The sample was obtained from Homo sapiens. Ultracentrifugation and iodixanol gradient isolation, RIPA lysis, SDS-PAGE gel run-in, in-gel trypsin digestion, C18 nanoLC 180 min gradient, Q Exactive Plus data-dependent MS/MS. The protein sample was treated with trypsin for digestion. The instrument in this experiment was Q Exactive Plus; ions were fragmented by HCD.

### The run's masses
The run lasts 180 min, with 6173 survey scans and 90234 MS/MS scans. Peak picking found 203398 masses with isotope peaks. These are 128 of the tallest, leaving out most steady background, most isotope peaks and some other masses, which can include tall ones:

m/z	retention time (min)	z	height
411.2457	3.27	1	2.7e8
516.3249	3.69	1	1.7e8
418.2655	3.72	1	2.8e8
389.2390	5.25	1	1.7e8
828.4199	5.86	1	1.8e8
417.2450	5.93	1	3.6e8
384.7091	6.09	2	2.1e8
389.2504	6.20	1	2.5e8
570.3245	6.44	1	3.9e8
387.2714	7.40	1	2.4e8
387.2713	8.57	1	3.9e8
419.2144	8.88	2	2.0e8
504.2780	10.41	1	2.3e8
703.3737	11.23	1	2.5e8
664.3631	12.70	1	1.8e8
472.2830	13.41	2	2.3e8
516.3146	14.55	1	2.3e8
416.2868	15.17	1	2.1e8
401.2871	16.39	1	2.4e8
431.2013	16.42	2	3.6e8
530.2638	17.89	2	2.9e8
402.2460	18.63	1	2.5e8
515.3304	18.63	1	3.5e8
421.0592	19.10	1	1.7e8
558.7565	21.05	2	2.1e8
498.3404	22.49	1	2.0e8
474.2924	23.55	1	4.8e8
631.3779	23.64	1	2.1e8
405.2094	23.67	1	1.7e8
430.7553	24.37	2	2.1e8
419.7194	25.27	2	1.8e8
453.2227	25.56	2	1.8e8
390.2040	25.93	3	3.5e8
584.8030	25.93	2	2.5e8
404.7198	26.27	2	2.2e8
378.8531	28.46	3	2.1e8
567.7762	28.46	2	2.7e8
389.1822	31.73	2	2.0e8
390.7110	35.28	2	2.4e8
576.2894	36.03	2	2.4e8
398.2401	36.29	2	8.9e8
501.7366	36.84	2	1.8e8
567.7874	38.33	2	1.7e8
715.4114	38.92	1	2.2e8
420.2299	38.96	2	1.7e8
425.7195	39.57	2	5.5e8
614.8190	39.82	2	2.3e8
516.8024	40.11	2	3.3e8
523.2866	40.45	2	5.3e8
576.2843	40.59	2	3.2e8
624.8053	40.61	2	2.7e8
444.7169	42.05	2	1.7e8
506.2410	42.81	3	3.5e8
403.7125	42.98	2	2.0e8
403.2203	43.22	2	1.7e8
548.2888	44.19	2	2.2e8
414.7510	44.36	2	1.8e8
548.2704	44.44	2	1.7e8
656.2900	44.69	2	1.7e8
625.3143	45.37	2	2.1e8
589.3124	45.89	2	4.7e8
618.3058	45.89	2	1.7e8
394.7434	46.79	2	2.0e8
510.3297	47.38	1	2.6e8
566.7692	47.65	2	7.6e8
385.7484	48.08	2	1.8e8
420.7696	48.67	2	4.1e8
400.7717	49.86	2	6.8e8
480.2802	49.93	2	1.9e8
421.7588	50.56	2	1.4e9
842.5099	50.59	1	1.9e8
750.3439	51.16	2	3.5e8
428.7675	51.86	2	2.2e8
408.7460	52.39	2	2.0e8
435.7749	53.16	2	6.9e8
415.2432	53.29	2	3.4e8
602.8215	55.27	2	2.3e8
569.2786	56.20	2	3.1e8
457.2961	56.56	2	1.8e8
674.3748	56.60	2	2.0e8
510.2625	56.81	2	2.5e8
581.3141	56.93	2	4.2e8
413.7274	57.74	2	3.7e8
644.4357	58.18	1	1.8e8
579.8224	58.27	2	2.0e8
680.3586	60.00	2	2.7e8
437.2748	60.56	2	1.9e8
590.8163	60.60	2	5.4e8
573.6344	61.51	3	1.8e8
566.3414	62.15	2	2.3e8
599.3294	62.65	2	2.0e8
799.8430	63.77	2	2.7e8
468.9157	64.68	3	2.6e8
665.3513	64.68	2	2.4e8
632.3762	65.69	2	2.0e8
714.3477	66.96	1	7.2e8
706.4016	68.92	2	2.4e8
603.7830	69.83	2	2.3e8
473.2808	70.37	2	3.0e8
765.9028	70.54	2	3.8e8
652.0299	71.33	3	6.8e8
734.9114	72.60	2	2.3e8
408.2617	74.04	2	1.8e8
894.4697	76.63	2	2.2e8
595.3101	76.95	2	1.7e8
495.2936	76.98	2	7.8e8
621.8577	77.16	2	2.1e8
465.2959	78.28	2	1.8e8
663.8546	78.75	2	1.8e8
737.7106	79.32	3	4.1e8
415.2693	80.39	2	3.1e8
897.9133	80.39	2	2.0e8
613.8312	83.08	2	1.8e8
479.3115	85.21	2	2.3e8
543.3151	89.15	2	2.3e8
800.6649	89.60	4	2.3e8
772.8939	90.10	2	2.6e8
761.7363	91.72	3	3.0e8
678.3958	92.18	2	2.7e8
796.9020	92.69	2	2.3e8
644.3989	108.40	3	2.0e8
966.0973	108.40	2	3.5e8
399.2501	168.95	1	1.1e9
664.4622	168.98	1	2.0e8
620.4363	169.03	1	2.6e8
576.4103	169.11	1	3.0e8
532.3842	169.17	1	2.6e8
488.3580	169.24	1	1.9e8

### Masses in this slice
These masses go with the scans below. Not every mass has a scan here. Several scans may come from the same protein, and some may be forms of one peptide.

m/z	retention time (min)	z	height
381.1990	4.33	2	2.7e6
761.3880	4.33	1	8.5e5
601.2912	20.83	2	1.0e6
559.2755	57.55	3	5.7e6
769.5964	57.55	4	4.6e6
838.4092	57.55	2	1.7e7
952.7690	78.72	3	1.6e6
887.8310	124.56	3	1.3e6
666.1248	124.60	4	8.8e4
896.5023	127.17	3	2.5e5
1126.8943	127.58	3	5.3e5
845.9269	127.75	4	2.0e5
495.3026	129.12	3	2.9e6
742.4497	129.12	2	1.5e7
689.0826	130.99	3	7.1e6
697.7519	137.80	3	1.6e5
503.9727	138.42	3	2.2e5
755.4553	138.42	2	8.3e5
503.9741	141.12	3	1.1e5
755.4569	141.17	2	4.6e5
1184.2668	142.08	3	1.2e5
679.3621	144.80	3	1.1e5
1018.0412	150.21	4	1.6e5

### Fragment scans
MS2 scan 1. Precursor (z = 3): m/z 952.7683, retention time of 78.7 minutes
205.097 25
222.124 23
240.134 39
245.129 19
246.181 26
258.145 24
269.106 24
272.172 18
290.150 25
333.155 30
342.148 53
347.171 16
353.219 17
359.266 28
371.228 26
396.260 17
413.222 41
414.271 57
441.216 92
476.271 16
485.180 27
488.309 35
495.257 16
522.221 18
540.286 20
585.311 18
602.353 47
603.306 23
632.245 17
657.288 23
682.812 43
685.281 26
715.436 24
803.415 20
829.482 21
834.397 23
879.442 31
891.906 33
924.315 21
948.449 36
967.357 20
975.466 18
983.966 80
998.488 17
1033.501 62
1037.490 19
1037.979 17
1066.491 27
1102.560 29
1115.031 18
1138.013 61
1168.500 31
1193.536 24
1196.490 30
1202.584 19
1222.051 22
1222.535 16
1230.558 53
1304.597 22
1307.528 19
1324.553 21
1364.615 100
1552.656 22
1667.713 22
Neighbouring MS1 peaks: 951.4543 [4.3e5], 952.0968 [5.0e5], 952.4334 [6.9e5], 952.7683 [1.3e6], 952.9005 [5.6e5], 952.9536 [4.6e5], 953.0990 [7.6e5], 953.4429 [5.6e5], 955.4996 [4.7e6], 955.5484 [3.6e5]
Fragment assignments: 476.271 y(4); 258.145 b(2) +EK; 371.228 b(3) +L; 522.221 b(4) +C(triox); 685.281 b(5) +Y; 1230.558 b(10); 240.134 b(2)-H2O; 353.219 b(3)-H2O; 657.288 a(5)
Putative peptide: EKLC(triox)YVALDFEQEMAMVASSSSLEK
Probability: 30%
From: POTE ankyrin domain family member J (POTEJ, P0CG39), if the peptide is right

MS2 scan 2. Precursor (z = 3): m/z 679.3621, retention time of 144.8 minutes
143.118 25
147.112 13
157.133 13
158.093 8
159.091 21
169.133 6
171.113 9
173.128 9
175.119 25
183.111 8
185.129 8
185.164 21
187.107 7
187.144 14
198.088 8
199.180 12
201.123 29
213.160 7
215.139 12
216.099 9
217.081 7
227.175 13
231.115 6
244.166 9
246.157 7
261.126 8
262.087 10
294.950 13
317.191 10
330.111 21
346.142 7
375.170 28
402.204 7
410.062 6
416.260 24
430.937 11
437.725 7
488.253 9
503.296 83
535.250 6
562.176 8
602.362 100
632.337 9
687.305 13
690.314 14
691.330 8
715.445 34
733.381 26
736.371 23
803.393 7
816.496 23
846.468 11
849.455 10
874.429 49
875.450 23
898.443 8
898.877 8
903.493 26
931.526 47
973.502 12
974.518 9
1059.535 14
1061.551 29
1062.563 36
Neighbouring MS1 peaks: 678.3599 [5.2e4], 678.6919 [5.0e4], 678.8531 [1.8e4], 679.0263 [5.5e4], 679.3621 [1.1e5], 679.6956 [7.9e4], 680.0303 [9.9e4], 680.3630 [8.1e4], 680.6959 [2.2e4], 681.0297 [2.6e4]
Fragment assignments: 175.119 y(1) +R; 246.157 y(2) +A; 317.191 y(3) +A; 416.260 y(4) +V; 503.296 y(5) +S; 602.362 y(6) +V; 715.445 y(7) +L; 816.496 y(8) +T; 931.526 y(9) +D; 1062.563 y(10) +M; 262.087 b(2) +M(ox)N; 375.170 b(3) +I; 690.314 b(6) +SEV; 803.393 b(7) +L; 874.429 b(8) +A; 973.502 b(9) +V; 158.093 y(1)-NH3; 198.088 b(2)-CH4SO; 143.118 int. AV-CO; 157.133 int. LA-CO; 171.113 int. AV; 173.128 int. IS-CO; 183.111 int. IS-H2O; 185.129 int. LA; 185.164 int. VL-CO; 187.107 int. VS; 187.144 int. TL-CO; 201.123 int. IS; 213.160 int. VL; 215.139 int. TL; 217.081 int. SE; 231.115 int. VM; 346.142 int. VMD
Putative peptide: M(ox)NISEVLAVMDTLVSVAAR isolated at M+1
Probability: 99%
From: Zinc finger ZZ-type and EF-hand domain-containing protein 1 (ZZEF1, O43149)

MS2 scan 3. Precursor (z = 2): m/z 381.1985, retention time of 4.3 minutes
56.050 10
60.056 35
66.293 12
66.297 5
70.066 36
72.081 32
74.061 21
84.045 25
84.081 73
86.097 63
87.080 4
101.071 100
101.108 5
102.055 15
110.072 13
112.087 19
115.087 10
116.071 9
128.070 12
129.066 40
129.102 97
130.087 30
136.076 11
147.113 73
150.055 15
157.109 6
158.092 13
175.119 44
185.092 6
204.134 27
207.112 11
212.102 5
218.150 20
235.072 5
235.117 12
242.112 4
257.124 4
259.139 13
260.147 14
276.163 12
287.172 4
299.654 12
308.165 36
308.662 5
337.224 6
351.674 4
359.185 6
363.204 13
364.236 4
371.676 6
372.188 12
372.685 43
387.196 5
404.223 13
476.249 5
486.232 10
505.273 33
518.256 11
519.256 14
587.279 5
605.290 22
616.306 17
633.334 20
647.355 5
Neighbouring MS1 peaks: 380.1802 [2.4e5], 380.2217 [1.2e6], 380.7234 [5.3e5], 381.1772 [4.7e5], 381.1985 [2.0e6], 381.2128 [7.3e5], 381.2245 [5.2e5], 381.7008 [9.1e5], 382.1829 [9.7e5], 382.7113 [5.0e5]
Fragment assignments: 175.119 y(1) +R; 276.163 y(2) +T; 404.223 y(3) +Q; 505.273 y(4) +T; 633.334 y(5) +Q; 129.066 b(2) +GA; 257.124 b(3) +Q; 486.232 b(5) +TQ; 587.279 b(6) +T; 157.109 y(1)-H2O; 158.092 y(1)-NH3; 259.139 y(2)-NH3; 387.196 y(3)-NH3; 616.306 y(5)-NH3; 308.165 y(5)-H2O++; 101.071 a(2); 372.188 parent-H2O++; 372.685 parent-NH3++; 74.061 immonium T; 84.045 immonium Q-NH3; 112.087 immonium R-NH3
Putative peptide: GAQTQTR
Probability: 99%
From: tRNA (adenine(58)-N(1))-methyltransferase catalytic subunit TRMT61A (TRMT61A, Q96FX7)

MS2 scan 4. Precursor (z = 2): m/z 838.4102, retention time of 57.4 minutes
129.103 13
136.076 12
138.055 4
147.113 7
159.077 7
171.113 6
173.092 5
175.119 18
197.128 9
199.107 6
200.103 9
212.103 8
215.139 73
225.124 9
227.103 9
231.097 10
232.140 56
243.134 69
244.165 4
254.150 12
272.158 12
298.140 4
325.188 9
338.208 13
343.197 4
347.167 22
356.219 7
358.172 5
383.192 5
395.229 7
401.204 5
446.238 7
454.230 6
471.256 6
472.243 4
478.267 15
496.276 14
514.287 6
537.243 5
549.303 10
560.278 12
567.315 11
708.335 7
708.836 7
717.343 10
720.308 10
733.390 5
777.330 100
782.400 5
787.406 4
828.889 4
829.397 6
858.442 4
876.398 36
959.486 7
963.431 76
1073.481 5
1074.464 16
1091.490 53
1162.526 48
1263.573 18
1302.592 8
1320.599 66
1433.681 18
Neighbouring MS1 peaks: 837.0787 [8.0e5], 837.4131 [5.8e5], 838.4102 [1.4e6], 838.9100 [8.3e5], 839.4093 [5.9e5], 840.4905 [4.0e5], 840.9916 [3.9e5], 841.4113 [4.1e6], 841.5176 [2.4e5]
Fragment assignments: 175.119 y(1) +R; 232.140 y(2) +G; 347.167 y(3) +D; 446.238 y(4) +V; 560.278 y(5) +N; 720.308 y(6) +C(cam); 777.330 y(7) +G; 876.398 y(8) +V; 963.431 y(9) +S; 1091.490 y(10) +Q; 1162.526 y(11) +A; 1263.573 y(12) +T; 1320.599 y(13) +G; 1433.681 y(14) +L; 717.343 y(14)++; 243.134 b(2) +EI; 356.219 b(3) +L; 514.287 b(5) +GT; 1073.481 y(10)-H2O; 1074.464 y(10)-NH3; 537.243 y(10)-H2O++; 1302.592 y(13)-H2O; 708.335 y(14)-H2O++; 708.836 y(14)-NH3++; 225.124 b(2)-H2O; 338.208 b(3)-H2O; 395.229 b(4)-H2O; 496.276 b(5)-H2O; 567.315 b(6)-H2O; 782.400 b(8)-H2O; 215.139 a(2); 829.397 parent-H2O++; 159.077 int. GT; 171.113 int. LG; 173.092 int. TA; 200.103 int. AQ; 254.150 int. LGT-H2O; 272.158 int. LGT; 343.197 int. LGTA; 358.172 int. GTAQ
Putative peptide: EILGTAQSVGC(cam)NVDGR
Probability: 99%
From: Large ribosomal subunit protein uL11 (RPL12, P30050)

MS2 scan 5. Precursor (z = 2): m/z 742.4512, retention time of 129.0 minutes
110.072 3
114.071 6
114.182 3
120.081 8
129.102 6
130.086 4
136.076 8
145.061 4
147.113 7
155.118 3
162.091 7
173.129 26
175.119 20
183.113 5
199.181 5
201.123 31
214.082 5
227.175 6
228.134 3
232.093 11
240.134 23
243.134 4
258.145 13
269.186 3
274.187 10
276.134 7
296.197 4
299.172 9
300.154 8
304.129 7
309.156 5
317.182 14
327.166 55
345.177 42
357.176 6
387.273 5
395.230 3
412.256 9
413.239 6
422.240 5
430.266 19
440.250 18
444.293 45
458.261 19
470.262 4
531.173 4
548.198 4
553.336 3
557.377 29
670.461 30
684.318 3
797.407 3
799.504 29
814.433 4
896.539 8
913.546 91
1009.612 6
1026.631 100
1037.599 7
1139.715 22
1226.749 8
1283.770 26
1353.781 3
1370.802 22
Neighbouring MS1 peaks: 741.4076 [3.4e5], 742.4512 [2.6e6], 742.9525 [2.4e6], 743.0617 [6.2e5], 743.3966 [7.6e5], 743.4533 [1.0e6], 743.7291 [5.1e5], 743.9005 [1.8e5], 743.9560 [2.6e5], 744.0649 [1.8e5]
Fragment assignments: 175.119 y(1) +R; 274.187 y(2) +V; 387.273 y(3) +L; 444.293 y(4) +G; 557.377 y(5) +I; 670.461 y(6) +L; 799.504 y(7) +E; 913.546 y(8) +N; 1026.631 y(9) +L; 1139.715 y(10) +I; 1226.749 y(11) +S; 1283.770 y(12) +G; 1370.802 y(13) +S; 201.123 b(2) +IS; 258.145 b(3) +G; 345.177 b(4) +S; 458.261 b(5) +I; 814.433 b(8) +LNE; 1009.612 y(9)-NH3; 1353.781 y(13)-NH3; 183.113 b(2)-H2O; 240.134 b(3)-H2O; 327.166 b(4)-H2O; 440.250 b(5)-H2O; 553.336 b(6)-H2O; 797.407 b(8)-NH3; 173.129 a(2); 317.182 a(4); 430.266 a(5); 145.061 int. SG; 199.181 int. IL-CO; 214.082 int. SGS-H2O; 227.175 int. IL; 228.134 int. LN; 232.093 int. SGS; 243.134 int. EL; 357.176 int. LNE; 413.239 int. ELIG; 470.262 int. ILNE
Putative peptide: ISGSILNELIGLVR
Probability: 99%
From: Cullin-associated NEDD8-dissociated protein 1 (CAND1, Q86VP6)

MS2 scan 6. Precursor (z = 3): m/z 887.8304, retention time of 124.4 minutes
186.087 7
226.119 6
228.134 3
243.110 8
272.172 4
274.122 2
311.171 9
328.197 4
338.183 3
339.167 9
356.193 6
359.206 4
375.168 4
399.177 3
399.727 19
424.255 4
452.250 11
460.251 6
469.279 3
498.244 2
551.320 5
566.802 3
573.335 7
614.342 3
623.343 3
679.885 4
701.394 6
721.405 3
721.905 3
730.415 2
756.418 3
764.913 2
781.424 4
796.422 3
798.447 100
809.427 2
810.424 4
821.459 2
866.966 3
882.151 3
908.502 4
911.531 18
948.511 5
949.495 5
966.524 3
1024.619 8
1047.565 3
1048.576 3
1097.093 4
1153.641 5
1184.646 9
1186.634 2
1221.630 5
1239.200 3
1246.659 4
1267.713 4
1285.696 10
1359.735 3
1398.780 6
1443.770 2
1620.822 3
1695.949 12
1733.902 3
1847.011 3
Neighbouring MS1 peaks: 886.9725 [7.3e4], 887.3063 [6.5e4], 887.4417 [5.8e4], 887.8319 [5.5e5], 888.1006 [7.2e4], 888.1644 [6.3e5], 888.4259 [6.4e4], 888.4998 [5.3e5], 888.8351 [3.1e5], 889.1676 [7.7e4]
Fragment assignments: 272.172 y(2) +PR; 359.206 y(3) +S; 460.251 y(4) +T; 573.335 y(5) +L; 701.394 y(6) +Q; 798.447 y(7) +P; 399.727 y(7)++; 911.531 y(8) +L; 1024.619 y(9) +L; 1184.646 y(10) +C(cam); 1285.696 y(11) +T; 1398.780 y(12) +L; 1695.949 y(15) +PSI; 1047.565 y(18)++ +NFH; 1097.093 y(19)++ +V; 1153.641 y(20)++ +L; 186.087 b(2) +QG; 243.110 b(3) +G; 356.193 b(4) +L; 469.279 b(5) +L; 966.524 b(9); 781.424 y(7)-NH3; 908.502 y(16)-NH3++; 338.183 b(4)-H2O; 339.167 b(4)-NH3; 452.250 b(5)-NH3; 551.320 b(6)-NH3; 948.511 b(9)-H2O; 949.495 b(9)-NH3; 566.802 b(11)-H2O++; 1246.659 b(12)-NH3; 623.343 b(12)-H2O++; 1359.735 b(13)-NH3; 679.885 b(13)-H2O++; 1620.822 b(15)-NH3; 810.424 b(15)-H2O++; 1733.902 b(16)-NH3; 866.966 b(16)-H2O++; 1186.634 b(22)-H2O++; 328.197 a(4); 882.151 parent-NH3+++; 226.119 int. PQ; 228.134 int. GGL; 274.122 int. C(cam)L; 375.168 int. LTC(cam); 399.177 int. NFH; 498.244 int. VNFH
Putative peptide: QGGLLVNFHPSILTC(cam)LLPQLTSPR
Probability: 99%
From: Cullin-associated NEDD8-dissociated protein 1 (CAND1, Q86VP6)

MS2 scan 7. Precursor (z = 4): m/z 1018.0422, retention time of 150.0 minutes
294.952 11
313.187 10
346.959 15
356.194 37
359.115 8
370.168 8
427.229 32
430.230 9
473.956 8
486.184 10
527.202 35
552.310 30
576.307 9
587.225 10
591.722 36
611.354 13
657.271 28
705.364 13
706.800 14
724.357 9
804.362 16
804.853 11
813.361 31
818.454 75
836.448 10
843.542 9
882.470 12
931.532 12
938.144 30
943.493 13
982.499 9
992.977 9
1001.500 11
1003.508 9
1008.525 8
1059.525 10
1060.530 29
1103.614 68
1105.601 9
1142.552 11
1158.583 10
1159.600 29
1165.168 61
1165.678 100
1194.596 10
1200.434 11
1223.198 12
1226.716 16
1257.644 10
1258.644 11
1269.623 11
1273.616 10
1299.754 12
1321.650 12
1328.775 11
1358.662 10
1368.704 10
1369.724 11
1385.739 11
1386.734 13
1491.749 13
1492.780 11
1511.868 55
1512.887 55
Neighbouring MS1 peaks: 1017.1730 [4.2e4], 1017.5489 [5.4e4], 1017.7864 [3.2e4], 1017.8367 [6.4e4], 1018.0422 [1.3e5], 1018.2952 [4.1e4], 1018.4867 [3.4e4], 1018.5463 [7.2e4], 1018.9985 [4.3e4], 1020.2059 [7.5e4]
Fragment assignments: 576.307 y(5); 836.448 y(7) +IF; 1103.614 y(10) +PGI; 552.310 y(10)++; 1511.868 y(14); 1165.168 y(22)++; 1200.434 b(9); 705.364 y(6)-H2O; 818.454 y(7)-H2O; 931.532 y(8)-H2O; 1269.623 b(22)-H2O++; 313.187 int. VNV; 1165.678 y(22)++ iso1
Putative peptide: QC(cam)C(cam)FNM(ox)LTELVNVLPGALTQHIPVLVPGIIFSLNDK isolated at M+2
Probability: 55%
From: Cullin-associated NEDD8-dissociated protein 1 (CAND1, Q86VP6), if the peptide is right

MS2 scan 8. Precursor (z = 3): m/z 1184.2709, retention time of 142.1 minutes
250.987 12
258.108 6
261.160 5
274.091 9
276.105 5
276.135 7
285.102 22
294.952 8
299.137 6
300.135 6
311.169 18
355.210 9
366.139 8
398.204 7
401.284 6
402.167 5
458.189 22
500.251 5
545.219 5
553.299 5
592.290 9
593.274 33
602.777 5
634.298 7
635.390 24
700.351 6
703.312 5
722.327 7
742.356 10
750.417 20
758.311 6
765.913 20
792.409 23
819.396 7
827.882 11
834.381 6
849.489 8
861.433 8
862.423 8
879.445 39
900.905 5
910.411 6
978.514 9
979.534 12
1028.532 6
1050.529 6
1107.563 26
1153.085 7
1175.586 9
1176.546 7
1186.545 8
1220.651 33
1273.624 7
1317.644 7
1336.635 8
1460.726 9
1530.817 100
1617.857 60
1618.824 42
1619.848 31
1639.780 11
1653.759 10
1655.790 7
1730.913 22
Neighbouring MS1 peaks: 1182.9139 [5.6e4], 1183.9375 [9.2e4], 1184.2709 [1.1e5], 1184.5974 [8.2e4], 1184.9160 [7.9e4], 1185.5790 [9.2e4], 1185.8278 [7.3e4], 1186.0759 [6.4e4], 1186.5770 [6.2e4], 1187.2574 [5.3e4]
Fragment assignments: 401.284 y(3) +LIR; 635.390 y(5) +SF; 750.417 y(6) +D; 849.489 y(7) +V; 978.514 y(8) +E; 1107.563 y(9) +E; 1220.651 y(10) +L; 1530.817 y(13) +PNV; 765.913 y(13)++; 1617.857 y(14) +S; 1730.913 y(15) +L; 285.102 b(2) +HM(ox); 592.290 b(5) +PPL; 792.409 b(7) +SL; 879.445 b(8) +S; 1336.635 b(13); 742.356 b(14)++ +F; 861.433 b(8)-H2O; 1653.759 b(16)-H2O; 900.905 b(17)-H2O++; 261.160 int. FL; 299.137 int. SPN; 398.204 int. SPNV; 458.189 int. PGSTD; 553.299 int. PNVLE
Putative peptide: HM(ox)PPLSLSPGSTDFSTFLSPNVLEEVDSFLIR isolated at M+2
Probability: 99%
From: Zinc finger ZZ-type and EF-hand domain-containing protein 1 (ZZEF1, O43149)

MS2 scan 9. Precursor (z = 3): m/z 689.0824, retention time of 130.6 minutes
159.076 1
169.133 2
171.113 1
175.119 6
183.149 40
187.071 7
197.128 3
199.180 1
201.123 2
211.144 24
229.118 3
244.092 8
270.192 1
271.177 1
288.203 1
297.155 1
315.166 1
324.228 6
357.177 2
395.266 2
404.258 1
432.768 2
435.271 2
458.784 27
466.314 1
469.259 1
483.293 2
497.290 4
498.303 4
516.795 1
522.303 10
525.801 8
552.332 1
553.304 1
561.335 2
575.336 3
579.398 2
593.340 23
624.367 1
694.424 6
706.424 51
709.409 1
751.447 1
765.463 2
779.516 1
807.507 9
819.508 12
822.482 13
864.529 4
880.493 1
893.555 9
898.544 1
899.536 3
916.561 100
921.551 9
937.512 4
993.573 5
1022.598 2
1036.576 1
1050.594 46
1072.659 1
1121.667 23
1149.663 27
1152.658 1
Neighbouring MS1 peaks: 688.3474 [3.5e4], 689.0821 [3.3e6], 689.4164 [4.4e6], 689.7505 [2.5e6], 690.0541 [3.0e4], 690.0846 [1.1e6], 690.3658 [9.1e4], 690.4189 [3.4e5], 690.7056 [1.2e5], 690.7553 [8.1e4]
Fragment assignments: 175.119 y(1) +R; 288.203 y(2) +L; 435.271 y(3) +F; 522.303 y(4) +S; 593.340 y(5) +A; 706.424 y(6) +L; 819.508 y(7) +I; 916.561 y(8) +P; 458.784 y(8)++; 1072.659 y(10) +GV; 229.118 b(2) +ID; 498.303 b(4) +LR; 694.424 b(6) +PV; 807.507 b(7) +L; 404.258 b(7)++; 864.529 b(8) +G; 432.768 b(8)++; 993.573 b(9) +E; 497.290 b(9)++; 1050.594 b(10) +G; 525.801 b(10)++; 1149.663 b(11) +V; 575.336 b(11)++; 270.192 y(2)-H2O; 271.177 y(2)-NH3; 898.544 y(8)-H2O; 899.536 y(8)-NH3; 516.795 b(10)-H2O++; 201.123 a(2); 779.516 a(7); 1022.598 a(10); 1121.667 a(11); 159.076 int. AS; 169.133 int. PV-CO; 171.113 int. LG; 183.149 int. PI-CO; 187.071 int. GE; 197.128 int. PV; 211.144 int. PI; 244.092 int. GEG; 324.228 int. PIL; 357.177 int. LGEG; 395.266 int. PILA; 466.314 int. LRPV
Putative peptide: IDLRPVLGEGVPILASFLR
Probability: 99%
From: Cullin-associated NEDD8-dissociated protein 1 (CAND1, Q86VP6)

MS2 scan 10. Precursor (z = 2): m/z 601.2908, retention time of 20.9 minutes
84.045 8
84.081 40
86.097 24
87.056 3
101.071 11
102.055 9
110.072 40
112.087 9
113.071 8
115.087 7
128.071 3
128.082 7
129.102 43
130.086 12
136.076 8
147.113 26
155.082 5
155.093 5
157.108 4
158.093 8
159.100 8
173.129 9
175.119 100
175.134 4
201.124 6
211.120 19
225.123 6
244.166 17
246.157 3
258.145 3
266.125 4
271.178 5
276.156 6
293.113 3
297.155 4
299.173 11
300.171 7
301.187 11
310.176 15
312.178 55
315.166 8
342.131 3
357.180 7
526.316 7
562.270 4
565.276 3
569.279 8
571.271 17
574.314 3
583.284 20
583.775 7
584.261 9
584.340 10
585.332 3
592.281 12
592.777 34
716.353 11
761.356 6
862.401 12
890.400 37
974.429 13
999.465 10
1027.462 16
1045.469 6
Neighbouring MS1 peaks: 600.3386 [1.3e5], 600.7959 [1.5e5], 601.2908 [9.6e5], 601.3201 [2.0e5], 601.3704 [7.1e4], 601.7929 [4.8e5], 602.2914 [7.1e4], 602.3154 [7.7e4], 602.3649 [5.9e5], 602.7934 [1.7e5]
Fragment assignments: 175.119 y(1) +R; 312.178 y(2) +H; 569.279 y(4) +QE; 716.353 y(5) +F; 974.429 y(7) +EE; 761.356 b(6); 890.400 b(7) +E; 1027.462 b(8) +H; 157.108 y(1)-H2O; 158.093 y(1)-NH3; 211.120 b(2)-NH3; 862.401 a(7); 999.465 a(8); 592.281 parent-H2O++; 592.777 parent-NH3++; 84.045 immonium E-H2O; 101.071 immonium Q; 102.055 immonium E; 110.072 immonium H; 112.087 immonium R-NH3
Putative peptide: AREEFQEHR
Probability: 99%
From: tRNA (adenine(58)-N(1))-methyltransferase catalytic subunit TRMT61A (TRMT61A, Q96FX7)

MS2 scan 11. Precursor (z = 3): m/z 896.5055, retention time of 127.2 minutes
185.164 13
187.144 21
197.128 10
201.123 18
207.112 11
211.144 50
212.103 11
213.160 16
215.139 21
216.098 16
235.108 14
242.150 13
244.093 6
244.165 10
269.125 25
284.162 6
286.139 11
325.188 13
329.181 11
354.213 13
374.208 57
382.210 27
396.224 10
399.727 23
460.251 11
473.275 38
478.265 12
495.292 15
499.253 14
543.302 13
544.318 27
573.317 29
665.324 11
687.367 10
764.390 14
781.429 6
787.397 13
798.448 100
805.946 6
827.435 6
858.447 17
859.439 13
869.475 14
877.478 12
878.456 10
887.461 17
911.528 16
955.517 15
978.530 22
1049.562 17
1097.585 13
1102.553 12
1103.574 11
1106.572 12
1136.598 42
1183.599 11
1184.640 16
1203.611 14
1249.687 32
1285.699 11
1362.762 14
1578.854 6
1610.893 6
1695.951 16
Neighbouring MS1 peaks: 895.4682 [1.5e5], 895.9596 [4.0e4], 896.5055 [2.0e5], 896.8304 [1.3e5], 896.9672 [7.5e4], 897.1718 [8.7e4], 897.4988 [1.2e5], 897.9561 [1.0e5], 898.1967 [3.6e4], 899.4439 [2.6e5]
Fragment assignments: 460.251 y(4); 798.448 y(7) +PQL; 399.727 y(7)++; 911.528 y(8) +L; 1184.640 y(10) +C(cam)L; 1285.699 y(11) +T; 1695.951 y(15); 212.103 b(2) +(+26)-QG; 269.125 b(3) +G; 382.210 b(4) +L; 495.292 b(5) +L; 781.429 y(7)-NH3; 478.265 b(5)-NH3; 1049.562 b(19)-NH3++; 354.213 a(4); 286.139 int. TSP
Putative peptide: (+26)-QGGLLVNFHPSILTC(cam)LLPQLTSPR
Probability: 40%
From: Cullin-associated NEDD8-dissociated protein 1 (CAND1, Q86VP6), if the peptide is right

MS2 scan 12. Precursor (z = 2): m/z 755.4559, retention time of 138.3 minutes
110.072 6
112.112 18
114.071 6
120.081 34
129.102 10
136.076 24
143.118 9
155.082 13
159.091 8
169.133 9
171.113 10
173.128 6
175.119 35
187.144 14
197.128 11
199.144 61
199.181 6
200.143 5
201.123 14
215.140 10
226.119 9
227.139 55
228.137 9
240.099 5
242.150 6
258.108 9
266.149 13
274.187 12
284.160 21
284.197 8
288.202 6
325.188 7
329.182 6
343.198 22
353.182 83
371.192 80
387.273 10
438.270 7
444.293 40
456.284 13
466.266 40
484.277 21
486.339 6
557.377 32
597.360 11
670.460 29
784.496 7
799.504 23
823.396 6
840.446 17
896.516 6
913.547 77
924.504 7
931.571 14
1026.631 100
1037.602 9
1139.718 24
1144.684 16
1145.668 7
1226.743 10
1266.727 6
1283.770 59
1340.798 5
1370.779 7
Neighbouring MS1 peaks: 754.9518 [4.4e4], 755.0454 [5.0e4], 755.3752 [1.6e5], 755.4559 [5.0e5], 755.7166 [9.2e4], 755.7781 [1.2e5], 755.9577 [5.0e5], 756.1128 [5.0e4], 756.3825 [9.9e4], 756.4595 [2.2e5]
Relative to scan 5, the neutral mass is about 26.01 Da heavier. The peaks in common include scan 5's y(5), y(6), y(7), y(8), y(9), y(10), y(11) and y(12). Moved by the same mass: that scan's b(2) to 227.139, b(3) to 284.160, b(4) to 371.192, b(5) to 484.277, b(8) to 840.446.
Fragment assignments: 175.119 y(1) +R; 274.187 y(2) +V; 387.273 y(3) +L; 444.293 y(4) +G; 557.377 y(5) +I; 670.460 y(6) +L; 799.504 y(7) +E; 913.547 y(8) +N; 1026.631 y(9) +L; 1139.718 y(10) +I; 1226.743 y(11) +S; 1283.770 y(12) +G; 227.139 b(2) +(+26)-IS; 284.160 b(3) +G; 371.192 b(4) +S; 484.277 b(5) +I; 597.360 b(6) +L; 840.446 b(8) +NE; 896.516 y(8)-NH3; 266.149 b(3)-H2O; 353.182 b(4)-H2O; 466.266 b(5)-H2O; 112.112 a(1); 199.144 a(2); 343.198 a(4); 456.284 a(5); 143.118 int. IG-CO; 171.113 int. IG; 173.128 int. SI-CO; 201.123 int. SI; 284.197 int. LIG
Putative peptide: (+26)-ISGSILNELIGLVR
Probability: 90%
From: Cullin-associated NEDD8-dissociated protein 1 (CAND1, Q86VP6)

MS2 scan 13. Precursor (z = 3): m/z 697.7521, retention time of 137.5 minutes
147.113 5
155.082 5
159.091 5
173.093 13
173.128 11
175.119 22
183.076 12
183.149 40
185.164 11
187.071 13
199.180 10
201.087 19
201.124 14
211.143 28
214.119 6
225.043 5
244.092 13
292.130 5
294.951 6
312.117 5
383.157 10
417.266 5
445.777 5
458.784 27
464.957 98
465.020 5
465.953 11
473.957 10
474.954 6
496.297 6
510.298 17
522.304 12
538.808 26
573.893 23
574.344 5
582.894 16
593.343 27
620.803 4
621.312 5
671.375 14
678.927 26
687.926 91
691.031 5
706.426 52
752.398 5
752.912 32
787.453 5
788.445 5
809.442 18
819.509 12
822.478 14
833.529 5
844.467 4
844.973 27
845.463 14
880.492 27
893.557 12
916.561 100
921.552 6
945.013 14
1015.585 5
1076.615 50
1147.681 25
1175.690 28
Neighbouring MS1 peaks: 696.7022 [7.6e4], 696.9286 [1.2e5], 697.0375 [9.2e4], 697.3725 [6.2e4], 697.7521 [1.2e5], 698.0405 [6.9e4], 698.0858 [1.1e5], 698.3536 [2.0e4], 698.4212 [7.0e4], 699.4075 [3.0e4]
Against scan 9, this peptide measures about 26.01 Da heavier. Shared peaks include that scan's y(1), y(4), y(5), y(6), y(7), y(8) and y(8)++. Shifted by that mass, divided by the ion's charge: scan 9's b(7) to 833.529, b(7)++ to 417.266, b(8)++ to 445.777, b(9)++ to 510.298, b(10) to 1076.615.
Fragment assignments: 175.119 y(1) +R; 522.304 y(4) +SFL; 593.343 y(5) +A; 706.426 y(6) +L; 819.509 y(7) +I; 916.561 y(8) +P; 458.784 y(8)++; 833.529 b(7); 417.266 b(7)++; 445.777 b(8)++ +G; 510.298 b(9)++ +E; 1076.615 b(10) +G; 538.808 b(10)++; 1175.690 b(11) +V; 1147.681 a(11); 244.092 int. GEG
Putative peptide: (+26)-IDLRPVLGEGVPILASFLR
Probability: 50%
From: Cullin-associated NEDD8-dissociated protein 1 (CAND1, Q86VP6), if the peptide is right

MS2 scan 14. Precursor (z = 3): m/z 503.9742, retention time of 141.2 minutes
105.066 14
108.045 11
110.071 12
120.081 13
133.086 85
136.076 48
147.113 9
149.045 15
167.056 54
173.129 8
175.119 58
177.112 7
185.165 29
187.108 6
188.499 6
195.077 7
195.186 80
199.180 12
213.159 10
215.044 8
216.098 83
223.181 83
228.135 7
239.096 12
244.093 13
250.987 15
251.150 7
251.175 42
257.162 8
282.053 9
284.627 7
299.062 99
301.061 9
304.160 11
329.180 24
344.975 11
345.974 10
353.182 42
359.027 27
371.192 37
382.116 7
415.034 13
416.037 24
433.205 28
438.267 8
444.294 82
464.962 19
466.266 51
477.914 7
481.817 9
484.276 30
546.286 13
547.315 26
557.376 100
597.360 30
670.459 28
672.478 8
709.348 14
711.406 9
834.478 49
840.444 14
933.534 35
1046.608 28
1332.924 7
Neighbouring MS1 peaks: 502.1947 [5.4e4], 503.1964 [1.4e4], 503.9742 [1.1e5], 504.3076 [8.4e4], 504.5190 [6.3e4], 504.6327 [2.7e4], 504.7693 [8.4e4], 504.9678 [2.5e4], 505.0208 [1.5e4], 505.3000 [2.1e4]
Same neutral mass as scan 12, at another charge, but 3 min later. Shared peaks include that scan's b(4), b(5), b(6), b(8), y(1), y(4), y(5) and y(6).
Fragment assignments: 175.119 y(1) +R; 444.294 y(4) +GLV; 557.376 y(5) +I; 670.459 y(6) +L; 371.192 b(4); 484.276 b(5) +I; 597.360 b(6) +L; 711.406 b(7) +N; 840.444 b(8) +E; 257.162 y(2)-NH3; 353.182 b(4)-H2O; 466.266 b(5)-H2O
Putative peptide: (+26)-ISGSILNELIGLVR
Probability: 85%
From: Cullin-associated NEDD8-dissociated protein 1 (CAND1, Q86VP6)

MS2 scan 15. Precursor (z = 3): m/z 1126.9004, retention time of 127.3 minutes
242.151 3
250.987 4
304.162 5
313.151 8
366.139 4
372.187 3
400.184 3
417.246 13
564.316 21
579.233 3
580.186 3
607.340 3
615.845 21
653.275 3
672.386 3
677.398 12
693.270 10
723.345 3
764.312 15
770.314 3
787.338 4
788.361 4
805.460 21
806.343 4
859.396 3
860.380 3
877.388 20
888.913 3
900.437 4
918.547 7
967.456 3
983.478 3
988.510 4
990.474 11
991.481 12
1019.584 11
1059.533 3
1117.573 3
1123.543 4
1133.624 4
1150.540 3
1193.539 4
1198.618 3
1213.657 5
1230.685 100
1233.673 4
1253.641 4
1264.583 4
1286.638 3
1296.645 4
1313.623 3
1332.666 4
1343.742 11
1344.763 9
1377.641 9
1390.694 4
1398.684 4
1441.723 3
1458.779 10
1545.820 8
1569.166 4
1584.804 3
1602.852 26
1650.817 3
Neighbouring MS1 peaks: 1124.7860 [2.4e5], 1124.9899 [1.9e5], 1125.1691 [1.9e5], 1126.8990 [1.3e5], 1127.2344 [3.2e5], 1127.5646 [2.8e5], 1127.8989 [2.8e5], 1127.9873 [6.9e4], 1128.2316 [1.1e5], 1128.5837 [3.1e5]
Fragment assignments: 304.162 y(2) +ER; 417.246 y(3) +L; 564.316 y(4) +F; 677.398 y(5) +I; 805.460 y(6) +Q; 918.547 y(7) +L; 1019.584 y(8) +T; 1133.624 y(9) +N; 1230.685 y(10) +P; 615.845 y(10)++; 1343.742 y(11) +L; 672.386 y(11)++; 1458.779 y(12) +D; 1545.820 y(13) +S; 1602.852 y(14) +G; 579.233 b(5); 764.312 b(7) +GQ; 877.388 b(8) +I; 990.474 b(9) +I; 1377.641 b(12) +C(cam)NL; 1213.657 y(10)-NH3; 607.340 y(10)-NH3++; 859.396 b(8)-H2O; 860.380 b(8)-NH3; 242.151 int. QI; 313.151 int. PNT; 372.187 int. NLGS; 400.184 int. NLGD; 991.481 b(9) iso1
Putative peptide: AISC(cam)M(ox)GQIIC(cam)NLGDNLGSDLPNTLQIFLER
Probability: 90%
From: Cullin-associated NEDD8-dissociated protein 1 (CAND1, Q86VP6)

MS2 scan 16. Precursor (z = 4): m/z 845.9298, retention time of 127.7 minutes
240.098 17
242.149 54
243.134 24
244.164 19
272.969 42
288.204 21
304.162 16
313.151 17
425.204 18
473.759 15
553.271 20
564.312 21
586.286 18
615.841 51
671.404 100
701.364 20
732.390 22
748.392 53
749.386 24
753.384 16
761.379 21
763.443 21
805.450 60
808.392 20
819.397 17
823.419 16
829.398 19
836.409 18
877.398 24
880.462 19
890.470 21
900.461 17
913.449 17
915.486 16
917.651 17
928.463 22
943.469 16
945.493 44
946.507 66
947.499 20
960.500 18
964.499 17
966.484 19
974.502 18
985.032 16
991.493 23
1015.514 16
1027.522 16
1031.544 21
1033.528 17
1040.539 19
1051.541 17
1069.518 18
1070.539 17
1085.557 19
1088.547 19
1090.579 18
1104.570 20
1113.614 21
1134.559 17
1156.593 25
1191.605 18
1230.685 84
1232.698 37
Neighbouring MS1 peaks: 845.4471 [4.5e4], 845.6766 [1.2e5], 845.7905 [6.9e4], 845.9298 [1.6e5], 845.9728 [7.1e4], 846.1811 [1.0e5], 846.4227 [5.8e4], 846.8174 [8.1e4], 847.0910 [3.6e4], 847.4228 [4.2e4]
Fragment assignments: 304.162 y(2) +ER; 564.312 y(4) +FL; 805.450 y(6) +QI; 1230.685 y(10); 615.841 y(10)++; 915.486 y(16)++; 877.398 b(8); 964.499 y(17)-NH3++; 244.164 a(3)
Putative peptide: AISC(cam)M(ox)GQIIC(cam)NLGDNLGSDLPNTLQIFLER isolated at M+2
Probability: 50%
Other possibilities: AISC(cam)M(ox)GQIIC(cam)N(deam)LGDNLGSDLPNTLQIFLER isolated at M+1 [5%]
From: Cullin-associated NEDD8-dissociated protein 1 (CAND1, Q86VP6), if the peptide is right

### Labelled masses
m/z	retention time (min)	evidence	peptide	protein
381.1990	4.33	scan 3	GAQTQTR	TRMT61A
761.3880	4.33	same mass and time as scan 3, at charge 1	GAQTQTR	TRMT61A
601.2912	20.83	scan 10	AREEFQEHR	TRMT61A
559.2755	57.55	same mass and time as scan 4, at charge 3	EILGTAQSVGC(cam)NVDGR	RPL12
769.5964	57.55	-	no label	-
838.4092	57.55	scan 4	EILGTAQSVGC(cam)NVDGR	RPL12
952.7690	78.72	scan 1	EKLC(triox)YVALDFEQEMAMVASSSSLEK (only a guess)	POTEJ, if the peptide is right
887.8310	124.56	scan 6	QGGLLVNFHPSILTC(cam)LLPQLTSPR	CAND1
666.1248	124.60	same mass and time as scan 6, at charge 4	QGGLLVNFHPSILTC(cam)LLPQLTSPR	CAND1
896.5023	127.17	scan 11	(+26)-QGGLLVNFHPSILTC(cam)LLPQLTSPR (only a guess)	CAND1, if the peptide is right
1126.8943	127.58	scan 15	AISC(cam)M(ox)GQIIC(cam)NLGDNLGSDLPNTLQIFLER	CAND1
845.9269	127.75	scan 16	AISC(cam)M(ox)GQIIC(cam)NLGDNLGSDLPNTLQIFLER isolated at M+2 (uncertain)	CAND1, if the peptide is right
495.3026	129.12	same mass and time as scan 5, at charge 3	ISGSILNELIGLVR	CAND1
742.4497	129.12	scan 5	ISGSILNELIGLVR	CAND1
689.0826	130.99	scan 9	IDLRPVLGEGVPILASFLR	CAND1
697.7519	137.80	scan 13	(+26)-IDLRPVLGEGVPILASFLR (uncertain)	CAND1, if the peptide is right
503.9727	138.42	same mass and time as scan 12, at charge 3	(+26)-ISGSILNELIGLVR	CAND1
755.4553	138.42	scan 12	(+26)-ISGSILNELIGLVR	CAND1
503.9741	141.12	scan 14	(+26)-ISGSILNELIGLVR	CAND1
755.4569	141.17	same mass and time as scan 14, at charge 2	(+26)-ISGSILNELIGLVR	CAND1
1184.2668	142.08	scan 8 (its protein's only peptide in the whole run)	HM(ox)PPLSLSPGSTDFSTFLSPNVLEEVDSFLIR isolated at M+2	ZZEF1 (rests on one peptide)
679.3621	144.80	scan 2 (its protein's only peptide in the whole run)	M(ox)NISEVLAVMDTLVSVAAR isolated at M+1	ZZEF1 (rests on one peptide)
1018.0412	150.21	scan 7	QC(cam)C(cam)FNM(ox)LTELVNVLPGALTQHIPVLVPGIIFSLNDK isolated at M+2 (uncertain)	CAND1, if the peptide is right

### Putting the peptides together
- Scans 2 and 8: 2 peptides of Zinc finger ZZ-type and EF-hand domain-containing protein 1 (ZZEF1, O43149). These scans cover residues 431-462 and 924-942 of its 2961 residues.
- Scans 3 and 10: 2 peptides of tRNA (adenine(58)-N(1))-methyltransferase catalytic subunit TRMT61A (TRMT61A, Q96FX7). These scans cover residues 33-39 and 144-152 of its 289 residues.
- Scans 5, 6, 9, 12, 14 and 15: 4 peptides of Cullin-associated NEDD8-dissociated protein 1 (CAND1, Q86VP6). These scans cover residues 165-188, 589-618, 642-660 and 730-743 of its 1230 residues. Scans 7, 11, 13 and 16 may belong here too.